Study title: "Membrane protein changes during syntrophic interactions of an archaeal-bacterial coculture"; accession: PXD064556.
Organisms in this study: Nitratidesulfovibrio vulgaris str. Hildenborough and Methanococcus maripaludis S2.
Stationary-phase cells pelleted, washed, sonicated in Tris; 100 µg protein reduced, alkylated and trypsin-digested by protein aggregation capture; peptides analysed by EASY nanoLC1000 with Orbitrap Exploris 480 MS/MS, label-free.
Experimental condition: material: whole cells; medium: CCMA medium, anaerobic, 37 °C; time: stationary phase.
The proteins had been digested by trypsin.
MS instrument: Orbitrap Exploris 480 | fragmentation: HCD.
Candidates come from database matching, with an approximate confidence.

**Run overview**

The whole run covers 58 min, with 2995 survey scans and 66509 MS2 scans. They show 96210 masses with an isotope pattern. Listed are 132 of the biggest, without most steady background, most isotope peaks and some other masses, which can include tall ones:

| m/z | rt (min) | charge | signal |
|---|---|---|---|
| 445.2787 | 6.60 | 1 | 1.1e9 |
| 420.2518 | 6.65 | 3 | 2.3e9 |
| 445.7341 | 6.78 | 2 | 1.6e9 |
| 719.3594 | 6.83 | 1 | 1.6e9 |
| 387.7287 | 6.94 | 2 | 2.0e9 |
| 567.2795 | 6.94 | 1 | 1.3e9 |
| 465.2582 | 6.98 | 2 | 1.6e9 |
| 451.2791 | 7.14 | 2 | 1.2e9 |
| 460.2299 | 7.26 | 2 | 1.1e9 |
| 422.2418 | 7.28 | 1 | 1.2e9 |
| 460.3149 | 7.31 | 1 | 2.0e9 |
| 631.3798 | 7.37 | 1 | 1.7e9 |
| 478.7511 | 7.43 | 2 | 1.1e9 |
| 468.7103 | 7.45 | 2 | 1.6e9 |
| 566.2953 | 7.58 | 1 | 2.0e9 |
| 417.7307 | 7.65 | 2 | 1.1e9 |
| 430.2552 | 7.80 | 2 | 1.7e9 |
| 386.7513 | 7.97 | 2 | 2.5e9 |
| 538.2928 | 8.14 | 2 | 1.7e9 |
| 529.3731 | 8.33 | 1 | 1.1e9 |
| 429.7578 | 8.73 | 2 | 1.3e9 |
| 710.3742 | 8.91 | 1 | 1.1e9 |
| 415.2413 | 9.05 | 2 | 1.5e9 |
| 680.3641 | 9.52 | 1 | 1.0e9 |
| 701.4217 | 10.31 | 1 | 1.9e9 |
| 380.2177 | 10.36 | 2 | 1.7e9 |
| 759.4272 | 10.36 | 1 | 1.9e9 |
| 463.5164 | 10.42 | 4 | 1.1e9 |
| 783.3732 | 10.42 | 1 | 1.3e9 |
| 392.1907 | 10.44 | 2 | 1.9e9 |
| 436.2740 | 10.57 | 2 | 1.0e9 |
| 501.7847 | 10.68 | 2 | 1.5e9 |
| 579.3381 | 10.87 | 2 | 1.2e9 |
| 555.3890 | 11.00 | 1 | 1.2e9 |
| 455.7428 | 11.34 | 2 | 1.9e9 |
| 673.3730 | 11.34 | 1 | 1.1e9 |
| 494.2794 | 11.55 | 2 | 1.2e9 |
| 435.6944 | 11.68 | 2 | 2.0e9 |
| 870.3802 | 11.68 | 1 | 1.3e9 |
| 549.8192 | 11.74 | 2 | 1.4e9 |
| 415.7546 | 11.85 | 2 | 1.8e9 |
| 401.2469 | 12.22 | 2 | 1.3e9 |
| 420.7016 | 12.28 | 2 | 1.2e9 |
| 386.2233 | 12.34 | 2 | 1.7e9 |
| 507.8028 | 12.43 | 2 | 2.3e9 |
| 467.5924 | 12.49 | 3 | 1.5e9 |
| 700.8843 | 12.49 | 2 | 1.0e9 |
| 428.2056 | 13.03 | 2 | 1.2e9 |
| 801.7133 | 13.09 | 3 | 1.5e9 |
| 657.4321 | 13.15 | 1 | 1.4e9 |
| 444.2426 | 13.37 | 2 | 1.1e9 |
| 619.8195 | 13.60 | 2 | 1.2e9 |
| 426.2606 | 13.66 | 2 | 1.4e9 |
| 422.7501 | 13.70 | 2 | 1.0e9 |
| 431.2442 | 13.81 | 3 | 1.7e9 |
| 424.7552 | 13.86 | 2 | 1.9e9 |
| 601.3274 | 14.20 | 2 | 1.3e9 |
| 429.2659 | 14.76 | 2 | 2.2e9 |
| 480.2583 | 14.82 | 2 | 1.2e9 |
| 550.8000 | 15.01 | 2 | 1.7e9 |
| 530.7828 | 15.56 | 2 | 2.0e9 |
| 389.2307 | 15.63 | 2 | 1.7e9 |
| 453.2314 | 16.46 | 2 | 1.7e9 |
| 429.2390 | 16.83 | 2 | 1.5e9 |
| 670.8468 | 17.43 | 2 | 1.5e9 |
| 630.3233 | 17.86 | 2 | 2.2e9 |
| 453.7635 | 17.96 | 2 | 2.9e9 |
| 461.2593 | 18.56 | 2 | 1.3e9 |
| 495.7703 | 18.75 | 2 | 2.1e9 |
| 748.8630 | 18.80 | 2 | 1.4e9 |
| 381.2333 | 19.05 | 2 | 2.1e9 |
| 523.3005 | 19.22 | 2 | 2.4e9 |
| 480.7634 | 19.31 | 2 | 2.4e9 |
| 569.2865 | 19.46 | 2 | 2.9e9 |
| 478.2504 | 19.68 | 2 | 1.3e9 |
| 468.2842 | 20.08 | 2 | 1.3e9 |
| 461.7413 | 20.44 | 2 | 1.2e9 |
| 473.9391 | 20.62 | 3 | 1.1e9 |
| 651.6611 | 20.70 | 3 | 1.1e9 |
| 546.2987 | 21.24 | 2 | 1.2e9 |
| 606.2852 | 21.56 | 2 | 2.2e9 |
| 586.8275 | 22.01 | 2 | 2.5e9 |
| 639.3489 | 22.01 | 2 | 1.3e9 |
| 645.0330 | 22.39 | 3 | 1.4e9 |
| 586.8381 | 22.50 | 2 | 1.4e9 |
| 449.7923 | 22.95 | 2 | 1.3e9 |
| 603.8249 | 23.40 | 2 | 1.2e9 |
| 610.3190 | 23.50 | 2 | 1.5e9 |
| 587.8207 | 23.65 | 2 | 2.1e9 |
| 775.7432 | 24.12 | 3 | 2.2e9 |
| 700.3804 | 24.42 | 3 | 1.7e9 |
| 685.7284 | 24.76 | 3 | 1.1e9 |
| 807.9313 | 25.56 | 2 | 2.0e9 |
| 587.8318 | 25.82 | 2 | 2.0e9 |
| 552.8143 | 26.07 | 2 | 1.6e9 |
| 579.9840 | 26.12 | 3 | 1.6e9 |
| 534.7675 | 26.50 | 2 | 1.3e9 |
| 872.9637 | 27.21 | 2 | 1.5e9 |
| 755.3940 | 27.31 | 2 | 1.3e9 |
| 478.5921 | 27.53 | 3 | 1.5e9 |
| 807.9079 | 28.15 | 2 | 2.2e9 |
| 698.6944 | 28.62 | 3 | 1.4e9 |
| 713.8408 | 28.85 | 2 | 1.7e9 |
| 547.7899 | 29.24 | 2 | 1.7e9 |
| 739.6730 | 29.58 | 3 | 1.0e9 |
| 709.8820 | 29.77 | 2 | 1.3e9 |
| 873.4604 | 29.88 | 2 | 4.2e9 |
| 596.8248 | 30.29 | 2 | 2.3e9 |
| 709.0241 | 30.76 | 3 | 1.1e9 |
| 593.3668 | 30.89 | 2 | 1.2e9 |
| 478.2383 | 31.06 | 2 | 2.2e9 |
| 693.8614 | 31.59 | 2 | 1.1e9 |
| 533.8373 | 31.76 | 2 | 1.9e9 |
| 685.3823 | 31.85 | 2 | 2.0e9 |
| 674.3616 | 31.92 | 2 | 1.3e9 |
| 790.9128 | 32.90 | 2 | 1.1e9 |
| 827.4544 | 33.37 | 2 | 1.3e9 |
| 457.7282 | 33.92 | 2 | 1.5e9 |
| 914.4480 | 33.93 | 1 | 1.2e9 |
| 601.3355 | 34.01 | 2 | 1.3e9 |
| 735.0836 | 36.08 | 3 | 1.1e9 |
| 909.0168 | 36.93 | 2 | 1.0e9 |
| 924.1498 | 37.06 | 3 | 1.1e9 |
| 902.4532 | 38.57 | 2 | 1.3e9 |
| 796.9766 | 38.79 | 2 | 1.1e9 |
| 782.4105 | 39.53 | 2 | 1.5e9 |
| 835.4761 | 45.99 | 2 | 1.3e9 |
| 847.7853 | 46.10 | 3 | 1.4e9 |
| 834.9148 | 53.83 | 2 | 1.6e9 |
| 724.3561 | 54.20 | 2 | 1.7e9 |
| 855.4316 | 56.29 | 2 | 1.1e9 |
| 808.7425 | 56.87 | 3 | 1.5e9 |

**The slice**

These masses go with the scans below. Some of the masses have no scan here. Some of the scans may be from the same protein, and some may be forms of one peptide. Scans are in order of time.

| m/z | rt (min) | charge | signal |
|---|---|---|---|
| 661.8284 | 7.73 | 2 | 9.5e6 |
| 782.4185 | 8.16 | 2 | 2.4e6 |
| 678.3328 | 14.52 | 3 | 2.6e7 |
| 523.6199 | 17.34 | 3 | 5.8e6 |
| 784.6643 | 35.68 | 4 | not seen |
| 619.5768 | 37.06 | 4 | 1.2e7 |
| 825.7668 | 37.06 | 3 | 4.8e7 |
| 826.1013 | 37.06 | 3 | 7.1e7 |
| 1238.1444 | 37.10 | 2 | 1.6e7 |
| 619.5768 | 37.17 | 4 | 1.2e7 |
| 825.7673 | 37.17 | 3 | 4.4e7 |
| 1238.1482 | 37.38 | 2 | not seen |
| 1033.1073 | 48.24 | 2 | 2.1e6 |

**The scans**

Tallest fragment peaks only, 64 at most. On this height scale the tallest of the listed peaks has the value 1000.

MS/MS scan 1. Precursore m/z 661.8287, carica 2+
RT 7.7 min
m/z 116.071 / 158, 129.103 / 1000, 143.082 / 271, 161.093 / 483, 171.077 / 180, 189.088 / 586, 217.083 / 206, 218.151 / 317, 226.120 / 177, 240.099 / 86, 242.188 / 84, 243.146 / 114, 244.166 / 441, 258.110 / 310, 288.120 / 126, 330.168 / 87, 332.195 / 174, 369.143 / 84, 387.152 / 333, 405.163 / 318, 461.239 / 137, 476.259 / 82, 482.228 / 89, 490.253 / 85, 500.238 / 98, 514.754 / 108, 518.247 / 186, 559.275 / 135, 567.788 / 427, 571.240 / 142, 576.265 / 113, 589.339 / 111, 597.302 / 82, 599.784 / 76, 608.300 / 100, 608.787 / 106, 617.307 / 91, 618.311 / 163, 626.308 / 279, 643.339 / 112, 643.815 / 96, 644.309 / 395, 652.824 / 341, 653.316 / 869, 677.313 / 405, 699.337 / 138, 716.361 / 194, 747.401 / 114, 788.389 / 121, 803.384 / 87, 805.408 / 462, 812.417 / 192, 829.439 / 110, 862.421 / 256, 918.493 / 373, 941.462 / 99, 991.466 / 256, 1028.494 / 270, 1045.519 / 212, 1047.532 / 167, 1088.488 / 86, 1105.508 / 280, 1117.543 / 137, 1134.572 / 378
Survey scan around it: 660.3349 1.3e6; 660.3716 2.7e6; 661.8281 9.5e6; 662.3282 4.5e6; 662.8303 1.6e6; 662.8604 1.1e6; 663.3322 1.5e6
Matches:
1) STSELKTDENKA | secure
Source protein: Methanogenesis marker protein 7 (MMP0421, Q6M050, Methanococcus maripaludis)
Ion assignments:
- y2, 218.151
- y3, 332.195
- y4, 461.239
- y5, 576.265
- y6, 677.313
- y7, 805.408
- y8, 918.493
- y9, 1047.532
- y10, 1134.572
- y10++, 567.788
- y11++, 618.311
- b2, 189.088
- b4, 405.163
- b5, 518.247
- b7, 747.401
- b8, 862.421
- b9, 991.466
- b10, 1105.508
- b11++, 617.307
- y7-NH3, 788.389
- y10-NH3, 1117.543
- y10-NH3++, 559.275
- b2-H2O, 171.077
- b3-H2O, 258.110
- b4-H2O, 387.152
- b5-H2O, 500.238
- b10-NH3, 1088.488
- b11-H2O++, 608.300
- b11-NH3++, 608.787
- a2, 161.093
- a5, 490.253
- precursor-H2O++, 652.824
- precursor-NH3++, 653.316
- SE internal, 217.083
- LK internal, 242.188
- NK internal, 243.146
- SEL internal, 330.168

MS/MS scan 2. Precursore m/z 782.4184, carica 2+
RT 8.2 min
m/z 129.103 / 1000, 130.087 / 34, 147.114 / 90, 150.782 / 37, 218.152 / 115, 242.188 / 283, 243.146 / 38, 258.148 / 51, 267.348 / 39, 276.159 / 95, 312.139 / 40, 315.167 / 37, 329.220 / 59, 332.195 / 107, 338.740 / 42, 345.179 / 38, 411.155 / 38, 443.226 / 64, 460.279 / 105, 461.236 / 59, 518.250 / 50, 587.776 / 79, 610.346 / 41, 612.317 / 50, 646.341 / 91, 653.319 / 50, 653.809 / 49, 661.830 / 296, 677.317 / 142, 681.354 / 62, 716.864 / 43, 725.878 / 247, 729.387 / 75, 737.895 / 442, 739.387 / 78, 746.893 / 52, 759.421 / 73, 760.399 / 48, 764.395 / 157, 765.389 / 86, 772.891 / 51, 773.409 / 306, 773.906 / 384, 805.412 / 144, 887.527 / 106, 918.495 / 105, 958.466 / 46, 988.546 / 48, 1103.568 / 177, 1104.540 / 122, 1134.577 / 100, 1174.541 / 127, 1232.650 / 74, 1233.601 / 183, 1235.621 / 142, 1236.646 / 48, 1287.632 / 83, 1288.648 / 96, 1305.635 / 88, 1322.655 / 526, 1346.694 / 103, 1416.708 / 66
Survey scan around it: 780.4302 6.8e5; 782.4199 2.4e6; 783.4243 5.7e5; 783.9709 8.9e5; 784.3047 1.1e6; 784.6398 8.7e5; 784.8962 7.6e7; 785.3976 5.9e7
Against scan 1, this peptide measures about 241.18 Da heavier. Recurring here: scan 1's y2, y3, y4, y6, y7, y8 and y10. Moved by the same mass, divided by the ion's charge: scan 1's b4 to 646.341 (b6 here), b5 to 759.421 (b7 here), b9 to 1232.650 (b11 here), b10 to 1346.694 (b12 here), b11++ to 737.895 (b13++ here).
Matches:
1) LKSTSELKTDENKA | secure
Source protein: Methanogenesis marker protein 7 (MMP0421, Q6M050, Methanococcus maripaludis)
Ion assignments:
- y2, 218.152
- y3, 332.195
- y4, 461.236
- y6, 677.317
- y7, 805.412
- y8, 918.495
- y10, 1134.577
- y11, 1235.621
- y12, 1322.655
- y12++, 661.830
- y13++, 725.878
- b2, 242.188
- b3, 329.220
- b6, 646.341
- b7, 759.421
- b8, 887.527
- b11, 1232.650
- b12, 1346.694
- b13++, 737.895
- y3-NH3, 315.167
- y4-H2O, 443.226
- y12-NH3, 1305.635
- y12-NH3++, 653.319
- y13-H2O++, 716.864
- b13-NH3++, 729.387
- precursor-H2O++, 773.409
- precursor-NH3++, 773.906
- NK internal, 243.146
- KTD internal, 345.179

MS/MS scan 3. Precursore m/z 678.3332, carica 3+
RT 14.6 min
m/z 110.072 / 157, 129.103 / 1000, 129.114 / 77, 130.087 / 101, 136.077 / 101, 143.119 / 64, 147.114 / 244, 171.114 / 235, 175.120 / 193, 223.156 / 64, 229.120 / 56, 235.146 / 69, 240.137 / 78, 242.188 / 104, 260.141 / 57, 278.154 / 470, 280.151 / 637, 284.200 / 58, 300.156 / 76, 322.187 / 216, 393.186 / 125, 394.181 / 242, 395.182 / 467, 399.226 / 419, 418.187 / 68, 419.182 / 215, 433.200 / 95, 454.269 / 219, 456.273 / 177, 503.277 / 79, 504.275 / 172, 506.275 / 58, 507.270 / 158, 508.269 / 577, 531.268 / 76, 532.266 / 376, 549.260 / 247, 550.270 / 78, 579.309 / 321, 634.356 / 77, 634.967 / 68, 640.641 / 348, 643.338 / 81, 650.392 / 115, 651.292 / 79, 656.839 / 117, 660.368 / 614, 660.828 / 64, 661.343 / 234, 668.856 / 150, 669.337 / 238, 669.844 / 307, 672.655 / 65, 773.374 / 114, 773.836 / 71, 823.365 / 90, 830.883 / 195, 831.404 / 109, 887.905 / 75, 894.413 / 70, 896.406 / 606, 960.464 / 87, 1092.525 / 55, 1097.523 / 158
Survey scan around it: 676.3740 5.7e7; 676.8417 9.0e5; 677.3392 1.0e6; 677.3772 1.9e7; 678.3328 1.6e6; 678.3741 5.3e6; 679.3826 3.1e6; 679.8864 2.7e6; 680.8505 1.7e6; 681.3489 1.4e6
Matches:
1) IKMDYDRNHEEIENVK | probable
Source protein: Methanogenesis marker protein 7 (MMP0421, Q6M050, Methanococcus maripaludis)
Ion assignments:
- y1, 147.114
- y12++, 773.374
- y13++, 830.883
- y14++, 896.406
- y15++, 960.464
- y15+++, 640.641
- b2, 242.188
- b14++, 894.413
- y1-H2O, 129.103
- y1-NH3, 130.087
- y14-NH3++, 887.905
- precursor-NH3+++, 672.655
- Imm-H, 110.072
- Imm-R, 129.114
- Imm-Y, 136.077

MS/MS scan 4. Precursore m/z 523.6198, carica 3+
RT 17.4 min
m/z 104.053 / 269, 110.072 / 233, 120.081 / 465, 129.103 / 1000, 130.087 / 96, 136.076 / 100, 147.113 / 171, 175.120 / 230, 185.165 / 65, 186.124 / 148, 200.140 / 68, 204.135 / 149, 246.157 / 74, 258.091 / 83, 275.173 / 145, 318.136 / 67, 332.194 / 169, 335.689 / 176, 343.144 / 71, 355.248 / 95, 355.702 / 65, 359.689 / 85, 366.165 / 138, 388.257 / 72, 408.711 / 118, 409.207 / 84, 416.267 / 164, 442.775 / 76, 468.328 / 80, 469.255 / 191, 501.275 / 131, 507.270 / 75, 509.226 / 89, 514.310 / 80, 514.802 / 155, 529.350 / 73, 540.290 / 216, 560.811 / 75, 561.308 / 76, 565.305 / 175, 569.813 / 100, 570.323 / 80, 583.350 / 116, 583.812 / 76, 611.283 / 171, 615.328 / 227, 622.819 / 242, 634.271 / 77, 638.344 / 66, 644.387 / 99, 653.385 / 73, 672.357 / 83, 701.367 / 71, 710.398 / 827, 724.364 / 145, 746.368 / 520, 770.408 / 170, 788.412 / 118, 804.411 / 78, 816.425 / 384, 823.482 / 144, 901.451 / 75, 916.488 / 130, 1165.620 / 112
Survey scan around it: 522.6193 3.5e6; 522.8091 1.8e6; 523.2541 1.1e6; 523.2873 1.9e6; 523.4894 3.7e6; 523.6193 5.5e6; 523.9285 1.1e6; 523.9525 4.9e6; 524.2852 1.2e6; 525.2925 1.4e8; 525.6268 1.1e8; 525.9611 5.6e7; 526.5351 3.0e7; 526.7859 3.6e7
Matches:
1) FGAKPNMIGLAHGAGK | secure
Source protein: Methanogenesis marker protein 7 (MMP0421, Q6M050, Methanococcus maripaludis)
Ion assignments:
- y1, 147.113
- y2, 204.135
- y3, 275.173
- y4, 332.194
- y5, 469.255
- y6, 540.290
- y8, 710.398
- y8++, 355.702
- y9, 823.482
- y12, 1165.620
- b6, 615.328
- b7, 746.368
- y1-H2O, 129.103
- y1-NH3, 130.087
- y2-H2O, 186.124
- AK internal, 200.140
- PNM internal, 343.144
- Imm-M, 104.053
- Imm-H, 110.072
- Imm-F, 120.081

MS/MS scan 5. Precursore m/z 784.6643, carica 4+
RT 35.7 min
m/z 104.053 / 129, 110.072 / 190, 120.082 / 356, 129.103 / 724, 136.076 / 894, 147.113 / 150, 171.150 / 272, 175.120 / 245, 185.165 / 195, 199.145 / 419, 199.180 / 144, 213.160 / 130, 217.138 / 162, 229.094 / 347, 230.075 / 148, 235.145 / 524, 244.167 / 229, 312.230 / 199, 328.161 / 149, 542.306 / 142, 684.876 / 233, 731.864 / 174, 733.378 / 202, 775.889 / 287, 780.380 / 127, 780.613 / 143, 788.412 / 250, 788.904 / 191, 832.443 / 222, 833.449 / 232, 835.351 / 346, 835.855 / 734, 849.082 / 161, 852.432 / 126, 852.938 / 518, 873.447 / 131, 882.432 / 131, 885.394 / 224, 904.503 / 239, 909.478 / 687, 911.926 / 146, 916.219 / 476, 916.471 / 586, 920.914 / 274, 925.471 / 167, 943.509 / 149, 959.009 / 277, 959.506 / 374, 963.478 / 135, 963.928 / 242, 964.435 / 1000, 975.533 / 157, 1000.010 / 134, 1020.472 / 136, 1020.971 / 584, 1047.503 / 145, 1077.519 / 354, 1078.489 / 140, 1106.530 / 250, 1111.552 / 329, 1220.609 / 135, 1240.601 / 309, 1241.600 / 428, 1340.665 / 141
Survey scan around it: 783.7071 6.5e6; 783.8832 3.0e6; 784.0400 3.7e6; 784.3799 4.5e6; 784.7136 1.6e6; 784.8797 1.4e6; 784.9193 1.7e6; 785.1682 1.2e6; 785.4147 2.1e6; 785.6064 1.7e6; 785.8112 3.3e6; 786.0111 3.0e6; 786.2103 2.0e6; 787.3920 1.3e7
Matches:
1) MIKLETSMGDIVIELDDEKAPKTAANFR | probable
Source protein: Peptidyl-prolyl cis-trans isomerase (ppiB-2, Q72AW7, Nitratidesulfovibrio vulgaris)
Ion assignments:
- y1, 175.120
- y8, 904.503
- y9, 975.533
- y13++, 731.864
- y14++, 788.412
- y15++, 852.938
- y16++, 909.478
- y17++, 959.009
- b10, 1106.530
- b4-NH3++, 235.145
- b8-H2O, 916.471
- b22-NH3++, 1220.609
- a2, 217.138
- Imm-M, 104.053
- Imm-F, 120.082
- y17++ isotope, 959.506

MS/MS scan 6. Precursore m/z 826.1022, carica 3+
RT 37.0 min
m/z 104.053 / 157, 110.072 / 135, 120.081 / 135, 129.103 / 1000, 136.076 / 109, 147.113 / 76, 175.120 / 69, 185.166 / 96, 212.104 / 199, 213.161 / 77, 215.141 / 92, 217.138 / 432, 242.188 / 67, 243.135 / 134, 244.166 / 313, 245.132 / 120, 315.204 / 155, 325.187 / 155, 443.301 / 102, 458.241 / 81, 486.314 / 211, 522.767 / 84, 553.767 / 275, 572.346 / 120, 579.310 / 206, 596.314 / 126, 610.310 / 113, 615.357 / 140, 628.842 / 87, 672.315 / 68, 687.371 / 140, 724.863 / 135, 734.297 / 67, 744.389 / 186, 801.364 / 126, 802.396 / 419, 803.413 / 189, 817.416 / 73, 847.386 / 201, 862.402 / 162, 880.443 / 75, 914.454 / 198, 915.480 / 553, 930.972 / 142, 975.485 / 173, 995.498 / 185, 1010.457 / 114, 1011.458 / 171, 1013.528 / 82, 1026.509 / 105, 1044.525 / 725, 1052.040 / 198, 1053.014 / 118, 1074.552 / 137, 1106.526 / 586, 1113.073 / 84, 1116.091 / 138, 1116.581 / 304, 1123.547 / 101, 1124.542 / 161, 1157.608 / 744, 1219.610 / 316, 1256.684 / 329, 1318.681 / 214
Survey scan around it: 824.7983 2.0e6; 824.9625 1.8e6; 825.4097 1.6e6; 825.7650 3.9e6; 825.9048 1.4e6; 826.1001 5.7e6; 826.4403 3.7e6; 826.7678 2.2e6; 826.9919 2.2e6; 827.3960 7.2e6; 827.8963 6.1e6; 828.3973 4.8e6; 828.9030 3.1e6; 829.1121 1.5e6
Matches:
1) MIKLETSMGDIVIELDDEKAPK isolated at M+1 | secure
Source protein: Peptidyl-prolyl cis-trans isomerase (ppiB-2, Q72AW7, Nitratidesulfovibrio vulgaris)
Ion assignments:
- y1, 147.113
- y2, 244.166
- y3, 315.204
- y4, 443.301
- y5, 572.346
- y6, 687.371
- y7, 802.396
- y8, 915.480
- y8++, 458.241
- y9, 1044.525
- y9++, 522.767
- y10, 1157.608
- y10++, 579.310
- y11, 1256.684
- y11++, 628.842
- y16++, 880.443
- y17++, 930.972
- y18++, 995.498
- y19++, 1052.040
- y20++, 1116.091
- y20+++, 744.389
- b2, 245.132
- b4, 486.314
- b5, 615.357
- b10, 1106.526
- b10++, 553.767
- b11, 1219.610
- b11++, 610.310
- b12, 1318.681
- y1-H2O, 129.103
- y9-H2O, 1026.509
- a2, 217.138
- IV-CO internal, 185.166
- IV internal, 213.161
- LE-CO internal, 215.141
- IK internal, 242.188
- LE internal, 243.135
- Imm-M, 104.053

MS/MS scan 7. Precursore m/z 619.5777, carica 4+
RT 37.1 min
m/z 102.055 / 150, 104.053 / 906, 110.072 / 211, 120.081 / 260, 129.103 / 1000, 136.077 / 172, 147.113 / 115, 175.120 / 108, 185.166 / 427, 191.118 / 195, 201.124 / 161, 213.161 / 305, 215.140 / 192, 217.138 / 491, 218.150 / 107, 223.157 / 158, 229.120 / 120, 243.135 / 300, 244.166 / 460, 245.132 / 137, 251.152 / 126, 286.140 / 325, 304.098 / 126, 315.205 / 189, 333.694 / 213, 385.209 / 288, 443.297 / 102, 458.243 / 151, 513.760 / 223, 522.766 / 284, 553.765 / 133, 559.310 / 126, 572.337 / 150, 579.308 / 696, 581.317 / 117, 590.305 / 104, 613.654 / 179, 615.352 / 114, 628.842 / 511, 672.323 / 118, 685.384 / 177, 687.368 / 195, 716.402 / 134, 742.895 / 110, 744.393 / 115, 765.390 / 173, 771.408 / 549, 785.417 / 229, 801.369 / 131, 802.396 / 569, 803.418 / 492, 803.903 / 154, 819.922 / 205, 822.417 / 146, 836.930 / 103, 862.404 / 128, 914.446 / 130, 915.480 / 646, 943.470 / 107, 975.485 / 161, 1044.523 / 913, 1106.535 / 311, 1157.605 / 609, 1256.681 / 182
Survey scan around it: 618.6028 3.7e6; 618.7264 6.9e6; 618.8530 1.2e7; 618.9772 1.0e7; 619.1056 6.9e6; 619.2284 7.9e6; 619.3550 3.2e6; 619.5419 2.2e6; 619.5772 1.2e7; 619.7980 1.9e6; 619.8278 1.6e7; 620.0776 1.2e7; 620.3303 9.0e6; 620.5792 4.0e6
Relative to scan 5, this peptide measures about 660.35 Da lighter. The peaks in common include scan 5's b10. Shifted by that mass, divided by the ion's charge: that scan's y14++ to 458.243 (y8++ here), y15++ to 522.766 (y9++ here), y16++ to 579.308 (y10++ here), y17++ to 628.842 (y11++ here).
Matches:
1) MIKLETSMGDIVIELDDEKAPK | secure
Source protein: Peptidyl-prolyl cis-trans isomerase (ppiB-2, Q72AW7, Nitratidesulfovibrio vulgaris)
Ion assignments:
- y1, 147.113
- y2, 244.166
- y3, 315.205
- y4, 443.297
- y5, 572.337
- y6, 687.368
- y7, 802.396
- y8, 915.480
- y8++, 458.243
- y9, 1044.523
- y9++, 522.766
- y10, 1157.605
- y10++, 579.308
- y11, 1256.681
- y11++, 628.842
- y12++, 685.384
- y13++, 742.895
- y14++, 771.408
- y15++, 836.930
- y20+++, 744.393
- b2, 245.132
- b5, 615.352
- b6, 716.402
- b10, 1106.535
- b10++, 553.765
- y1-H2O, 129.103
- y9-H2O++, 513.760
- b7-H2O, 785.417
- b17-H2O++, 943.470
- a2, 217.138
- IV-CO internal, 185.166
- DI-CO internal, 201.124
- IV internal, 213.161
- LE-CO internal, 215.140
- DI internal, 229.120
- LE internal, 243.135
- GDI internal, 286.140
- MGD internal, 304.098
- GDIV internal, 385.209
- Imm-E, 102.055
- Imm-M, 104.053

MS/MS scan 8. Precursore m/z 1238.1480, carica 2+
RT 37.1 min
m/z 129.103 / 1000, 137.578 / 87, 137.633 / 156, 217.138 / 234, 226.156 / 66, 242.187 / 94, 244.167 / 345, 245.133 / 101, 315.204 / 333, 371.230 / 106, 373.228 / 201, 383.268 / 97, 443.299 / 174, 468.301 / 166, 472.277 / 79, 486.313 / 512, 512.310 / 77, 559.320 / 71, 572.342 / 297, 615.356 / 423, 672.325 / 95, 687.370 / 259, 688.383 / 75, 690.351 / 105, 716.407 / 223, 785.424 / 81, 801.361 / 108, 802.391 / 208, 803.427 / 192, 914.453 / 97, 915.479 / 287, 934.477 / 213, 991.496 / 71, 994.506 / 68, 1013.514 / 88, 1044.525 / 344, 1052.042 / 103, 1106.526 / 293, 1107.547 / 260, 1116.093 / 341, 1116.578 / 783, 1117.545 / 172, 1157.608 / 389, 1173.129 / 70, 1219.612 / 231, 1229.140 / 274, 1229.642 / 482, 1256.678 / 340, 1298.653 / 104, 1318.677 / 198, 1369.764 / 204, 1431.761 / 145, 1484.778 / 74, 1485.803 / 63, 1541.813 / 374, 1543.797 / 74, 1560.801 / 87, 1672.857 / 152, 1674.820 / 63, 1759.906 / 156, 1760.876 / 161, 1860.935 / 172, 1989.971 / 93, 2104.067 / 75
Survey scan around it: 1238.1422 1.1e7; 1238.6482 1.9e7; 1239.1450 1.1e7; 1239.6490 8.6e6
Same neutral mass as scan 7, in a different charge state and at about the same time. Recurring here: scan 7's y4, y5, y6, y7, y8, y9, y10 and y11.
Matches:
1) MIKLETSMGDIVIELDDEKAPK | secure
Source protein: Peptidyl-prolyl cis-trans isomerase (ppiB-2, Q72AW7, Nitratidesulfovibrio vulgaris)
Ion assignments:
- y2, 244.167
- y3, 315.204
- y4, 443.299
- y5, 572.342
- y6, 687.370
- y7, 802.391
- y8, 915.479
- y9, 1044.525
- y10, 1157.608
- y11, 1256.678
- y12, 1369.764
- y13, 1484.778
- y14, 1541.813
- y15, 1672.857
- y17, 1860.935
- y18, 1989.971
- y19++, 1052.042
- b2, 245.133
- b3, 373.228
- b4, 486.313
- b5, 615.356
- b6, 716.407
- b8, 934.477
- b9, 991.496
- b10, 1106.526
- b11, 1219.612
- b12, 1318.677
- b13, 1431.761
- b14, 1560.801
- y1-H2O, 129.103
- y2-H2O, 226.156
- b4-H2O, 468.301
- b7-H2O, 785.424
- a2, 217.138
- precursor-H2O++, 1229.140
- precursor-NH3++, 1229.642
- IK internal, 242.187
- KLE internal, 371.230
- KLET internal, 472.277

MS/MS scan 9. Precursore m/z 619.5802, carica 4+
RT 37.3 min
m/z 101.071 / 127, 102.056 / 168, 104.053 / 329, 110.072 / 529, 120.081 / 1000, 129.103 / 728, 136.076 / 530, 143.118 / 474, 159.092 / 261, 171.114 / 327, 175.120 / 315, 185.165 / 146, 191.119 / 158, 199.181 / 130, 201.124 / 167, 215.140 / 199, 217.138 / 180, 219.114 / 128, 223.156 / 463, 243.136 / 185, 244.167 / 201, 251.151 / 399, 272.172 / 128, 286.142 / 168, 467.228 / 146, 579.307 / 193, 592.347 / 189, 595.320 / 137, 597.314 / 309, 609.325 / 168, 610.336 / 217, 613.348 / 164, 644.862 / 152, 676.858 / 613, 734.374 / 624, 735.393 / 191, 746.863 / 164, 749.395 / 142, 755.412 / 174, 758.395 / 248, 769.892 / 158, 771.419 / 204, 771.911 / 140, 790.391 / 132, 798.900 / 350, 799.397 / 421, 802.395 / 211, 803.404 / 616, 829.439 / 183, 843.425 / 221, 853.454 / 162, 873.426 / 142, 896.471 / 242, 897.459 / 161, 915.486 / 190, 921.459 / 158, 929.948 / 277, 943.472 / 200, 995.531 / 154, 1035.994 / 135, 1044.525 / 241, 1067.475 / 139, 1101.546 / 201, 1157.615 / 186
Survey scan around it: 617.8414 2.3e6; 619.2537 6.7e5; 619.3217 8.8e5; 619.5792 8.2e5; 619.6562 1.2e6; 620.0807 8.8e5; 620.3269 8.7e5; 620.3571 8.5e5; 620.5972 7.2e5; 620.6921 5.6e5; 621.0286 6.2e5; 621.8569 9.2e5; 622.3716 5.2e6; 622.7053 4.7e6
The same precursor as scan 7 and at about the same time. Shared peaks include that scan's y2, y7, y8, y9, y10, y10++ and y14++.
Matches:
1) MIKLETSMGDIVIELDDEKAPK | probable
Source protein: Peptidyl-prolyl cis-trans isomerase (ppiB-2, Q72AW7, Nitratidesulfovibrio vulgaris)
Ion assignments:
- y2, 244.167
- y7, 802.395
- y8, 915.486
- y9, 1044.525
- y10, 1157.615
- y10++, 579.307
- y14++, 771.419
- y1-H2O, 129.103
- y8-H2O, 897.459
- y13-NH3++, 734.374
- b14-H2O++, 771.911
- b17-H2O++, 943.472
- a2, 217.138
- GDI internal, 286.142
- Imm-E, 102.056
- Imm-M, 104.053

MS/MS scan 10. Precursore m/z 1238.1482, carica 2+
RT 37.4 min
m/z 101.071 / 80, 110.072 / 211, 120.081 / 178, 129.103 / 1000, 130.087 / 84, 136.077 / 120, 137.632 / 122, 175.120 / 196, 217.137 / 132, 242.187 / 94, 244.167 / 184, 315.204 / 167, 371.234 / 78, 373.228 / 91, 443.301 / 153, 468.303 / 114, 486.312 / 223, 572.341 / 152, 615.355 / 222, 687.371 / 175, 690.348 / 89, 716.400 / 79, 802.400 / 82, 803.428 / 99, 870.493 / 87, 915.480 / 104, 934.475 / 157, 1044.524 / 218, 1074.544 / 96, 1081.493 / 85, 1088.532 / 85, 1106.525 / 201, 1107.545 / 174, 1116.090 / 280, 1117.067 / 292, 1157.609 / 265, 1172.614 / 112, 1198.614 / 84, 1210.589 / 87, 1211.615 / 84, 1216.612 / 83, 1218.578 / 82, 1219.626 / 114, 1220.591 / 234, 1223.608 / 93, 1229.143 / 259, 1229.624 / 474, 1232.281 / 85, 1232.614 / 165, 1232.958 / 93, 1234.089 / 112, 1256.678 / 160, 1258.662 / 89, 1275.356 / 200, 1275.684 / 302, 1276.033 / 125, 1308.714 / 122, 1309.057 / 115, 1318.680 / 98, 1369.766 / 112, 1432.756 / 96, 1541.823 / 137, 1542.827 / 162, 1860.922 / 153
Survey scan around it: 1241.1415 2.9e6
Same neutral mass as scan 7, in a different charge state and at about the same time. Recurring here: scan 7's y4, y5, y6, y7, y8, y9, y10 and y11.
Matches:
1) MIKLETSMGDIVIELDDEKAPK | secure
Source protein: Peptidyl-prolyl cis-trans isomerase (ppiB-2, Q72AW7, Nitratidesulfovibrio vulgaris)
Ion assignments:
- y2, 244.167
- y3, 315.204
- y4, 443.301
- y5, 572.341
- y6, 687.371
- y7, 802.400
- y8, 915.480
- y9, 1044.524
- y10, 1157.609
- y11, 1256.678
- y12, 1369.766
- y14, 1541.823
- y17, 1860.922
- y20++, 1116.090
- y21++, 1172.614
- b3, 373.228
- b4, 486.312
- b5, 615.355
- b6, 716.400
- b7, 803.428
- b8, 934.475
- b10, 1106.525
- b11, 1219.626
- b12, 1318.680
- y1-H2O, 129.103
- y1-NH3, 130.087
- b4-H2O, 468.303
- b20-H2O++, 1107.545
- a2, 217.137
- precursor-H2O++, 1229.143
- precursor-NH3++, 1229.624
- IK internal, 242.187
- y14 isotope, 1542.827

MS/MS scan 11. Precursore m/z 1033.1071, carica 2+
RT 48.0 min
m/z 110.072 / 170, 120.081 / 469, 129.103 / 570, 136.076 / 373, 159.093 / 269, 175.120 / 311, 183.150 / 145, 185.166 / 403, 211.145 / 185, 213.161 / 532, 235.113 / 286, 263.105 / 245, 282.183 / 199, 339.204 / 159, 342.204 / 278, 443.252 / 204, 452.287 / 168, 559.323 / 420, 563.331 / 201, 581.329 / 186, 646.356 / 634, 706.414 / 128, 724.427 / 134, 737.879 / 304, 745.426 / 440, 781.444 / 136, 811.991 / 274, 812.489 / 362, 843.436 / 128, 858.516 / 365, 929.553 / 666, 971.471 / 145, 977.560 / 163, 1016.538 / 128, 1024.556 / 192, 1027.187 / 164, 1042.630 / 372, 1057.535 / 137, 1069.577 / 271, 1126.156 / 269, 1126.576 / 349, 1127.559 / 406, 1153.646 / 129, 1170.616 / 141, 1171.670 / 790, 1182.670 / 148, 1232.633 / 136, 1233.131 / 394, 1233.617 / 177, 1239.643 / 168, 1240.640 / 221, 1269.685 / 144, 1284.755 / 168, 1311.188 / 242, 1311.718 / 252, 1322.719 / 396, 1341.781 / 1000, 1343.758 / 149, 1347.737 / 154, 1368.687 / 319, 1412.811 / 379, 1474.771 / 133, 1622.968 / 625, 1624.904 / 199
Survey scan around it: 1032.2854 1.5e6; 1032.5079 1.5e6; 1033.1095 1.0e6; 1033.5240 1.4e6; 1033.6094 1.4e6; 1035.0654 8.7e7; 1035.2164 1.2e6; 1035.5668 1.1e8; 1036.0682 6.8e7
Matches:
1) IVETPLAGIEIAIVSPSLSR | secure
Source protein: Methanogenesis marker protein 7 (MMP0421, Q6M050, Methanococcus maripaludis)
Ion assignments:
- y1, 175.120
- y5, 559.323
- y6, 646.356
- y7, 745.426
- y8, 858.516
- y9, 929.553
- y10, 1042.630
- y11, 1171.670
- y12, 1284.755
- y13, 1341.781
- y14, 1412.811
- y16, 1622.968
- y16++, 811.991
- b2, 213.161
- b3, 342.204
- b4, 443.252
- b7, 724.427
- b8, 781.444
- b7-H2O, 706.414
- a2, 185.166
- PL-CO internal, 183.150
- PL internal, 211.145
- PLA internal, 282.183
- PLAG internal, 339.204
- PLAGI internal, 452.287
- PLAGIE internal, 581.329
- y16++ isotope, 812.489

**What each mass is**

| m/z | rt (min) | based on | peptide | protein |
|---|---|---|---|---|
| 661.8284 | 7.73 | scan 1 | STSELKTDENKA | Methanogenesis marker protein 7 (Q6M050) |
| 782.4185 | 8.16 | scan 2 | LKSTSELKTDENKA | Methanogenesis marker protein 7 (Q6M050) |
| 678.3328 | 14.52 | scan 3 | IKMDYDRNHEEIENVK | Methanogenesis marker protein 7 (Q6M050) |
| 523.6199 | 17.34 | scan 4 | FGAKPNMIGLAHGAGK | Methanogenesis marker protein 7 (Q6M050) |
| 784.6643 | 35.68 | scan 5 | MIKLETSMGDIVIELDDEKAPKTAANFR | ppiB-2 |
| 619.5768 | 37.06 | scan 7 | MIKLETSMGDIVIELDDEKAPK | ppiB-2 |
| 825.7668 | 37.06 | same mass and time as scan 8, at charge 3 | MIKLETSMGDIVIELDDEKAPK | ppiB-2 |
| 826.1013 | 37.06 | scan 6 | MIKLETSMGDIVIELDDEKAPK isolated at M+1 | ppiB-2 |
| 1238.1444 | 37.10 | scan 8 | MIKLETSMGDIVIELDDEKAPK | ppiB-2 |
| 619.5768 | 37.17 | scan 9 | MIKLETSMGDIVIELDDEKAPK | ppiB-2 |
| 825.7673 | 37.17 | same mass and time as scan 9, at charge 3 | MIKLETSMGDIVIELDDEKAPK | ppiB-2 |
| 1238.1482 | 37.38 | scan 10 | MIKLETSMGDIVIELDDEKAPK | ppiB-2 |
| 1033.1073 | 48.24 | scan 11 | IVETPLAGIEIAIVSPSLSR | Methanogenesis marker protein 7 (Q6M050) |

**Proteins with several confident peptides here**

- Scans 1, 2, 3, 4 and 11: 5 peptides of Methanogenesis marker protein 7 (MMP0421, Q6M050, Methanococcus maripaludis). These scans cover residues 63-82, 99-114, 251-266 and 291-304 of its 304 residues.
- Scans 5, 6, 7, 8, 9 and 10: 2 peptides of Peptidyl-prolyl cis-trans isomerase (ppiB-2, Q72AW7, Nitratidesulfovibrio vulgaris). These scans cover residues 1-28 of its 164 residues.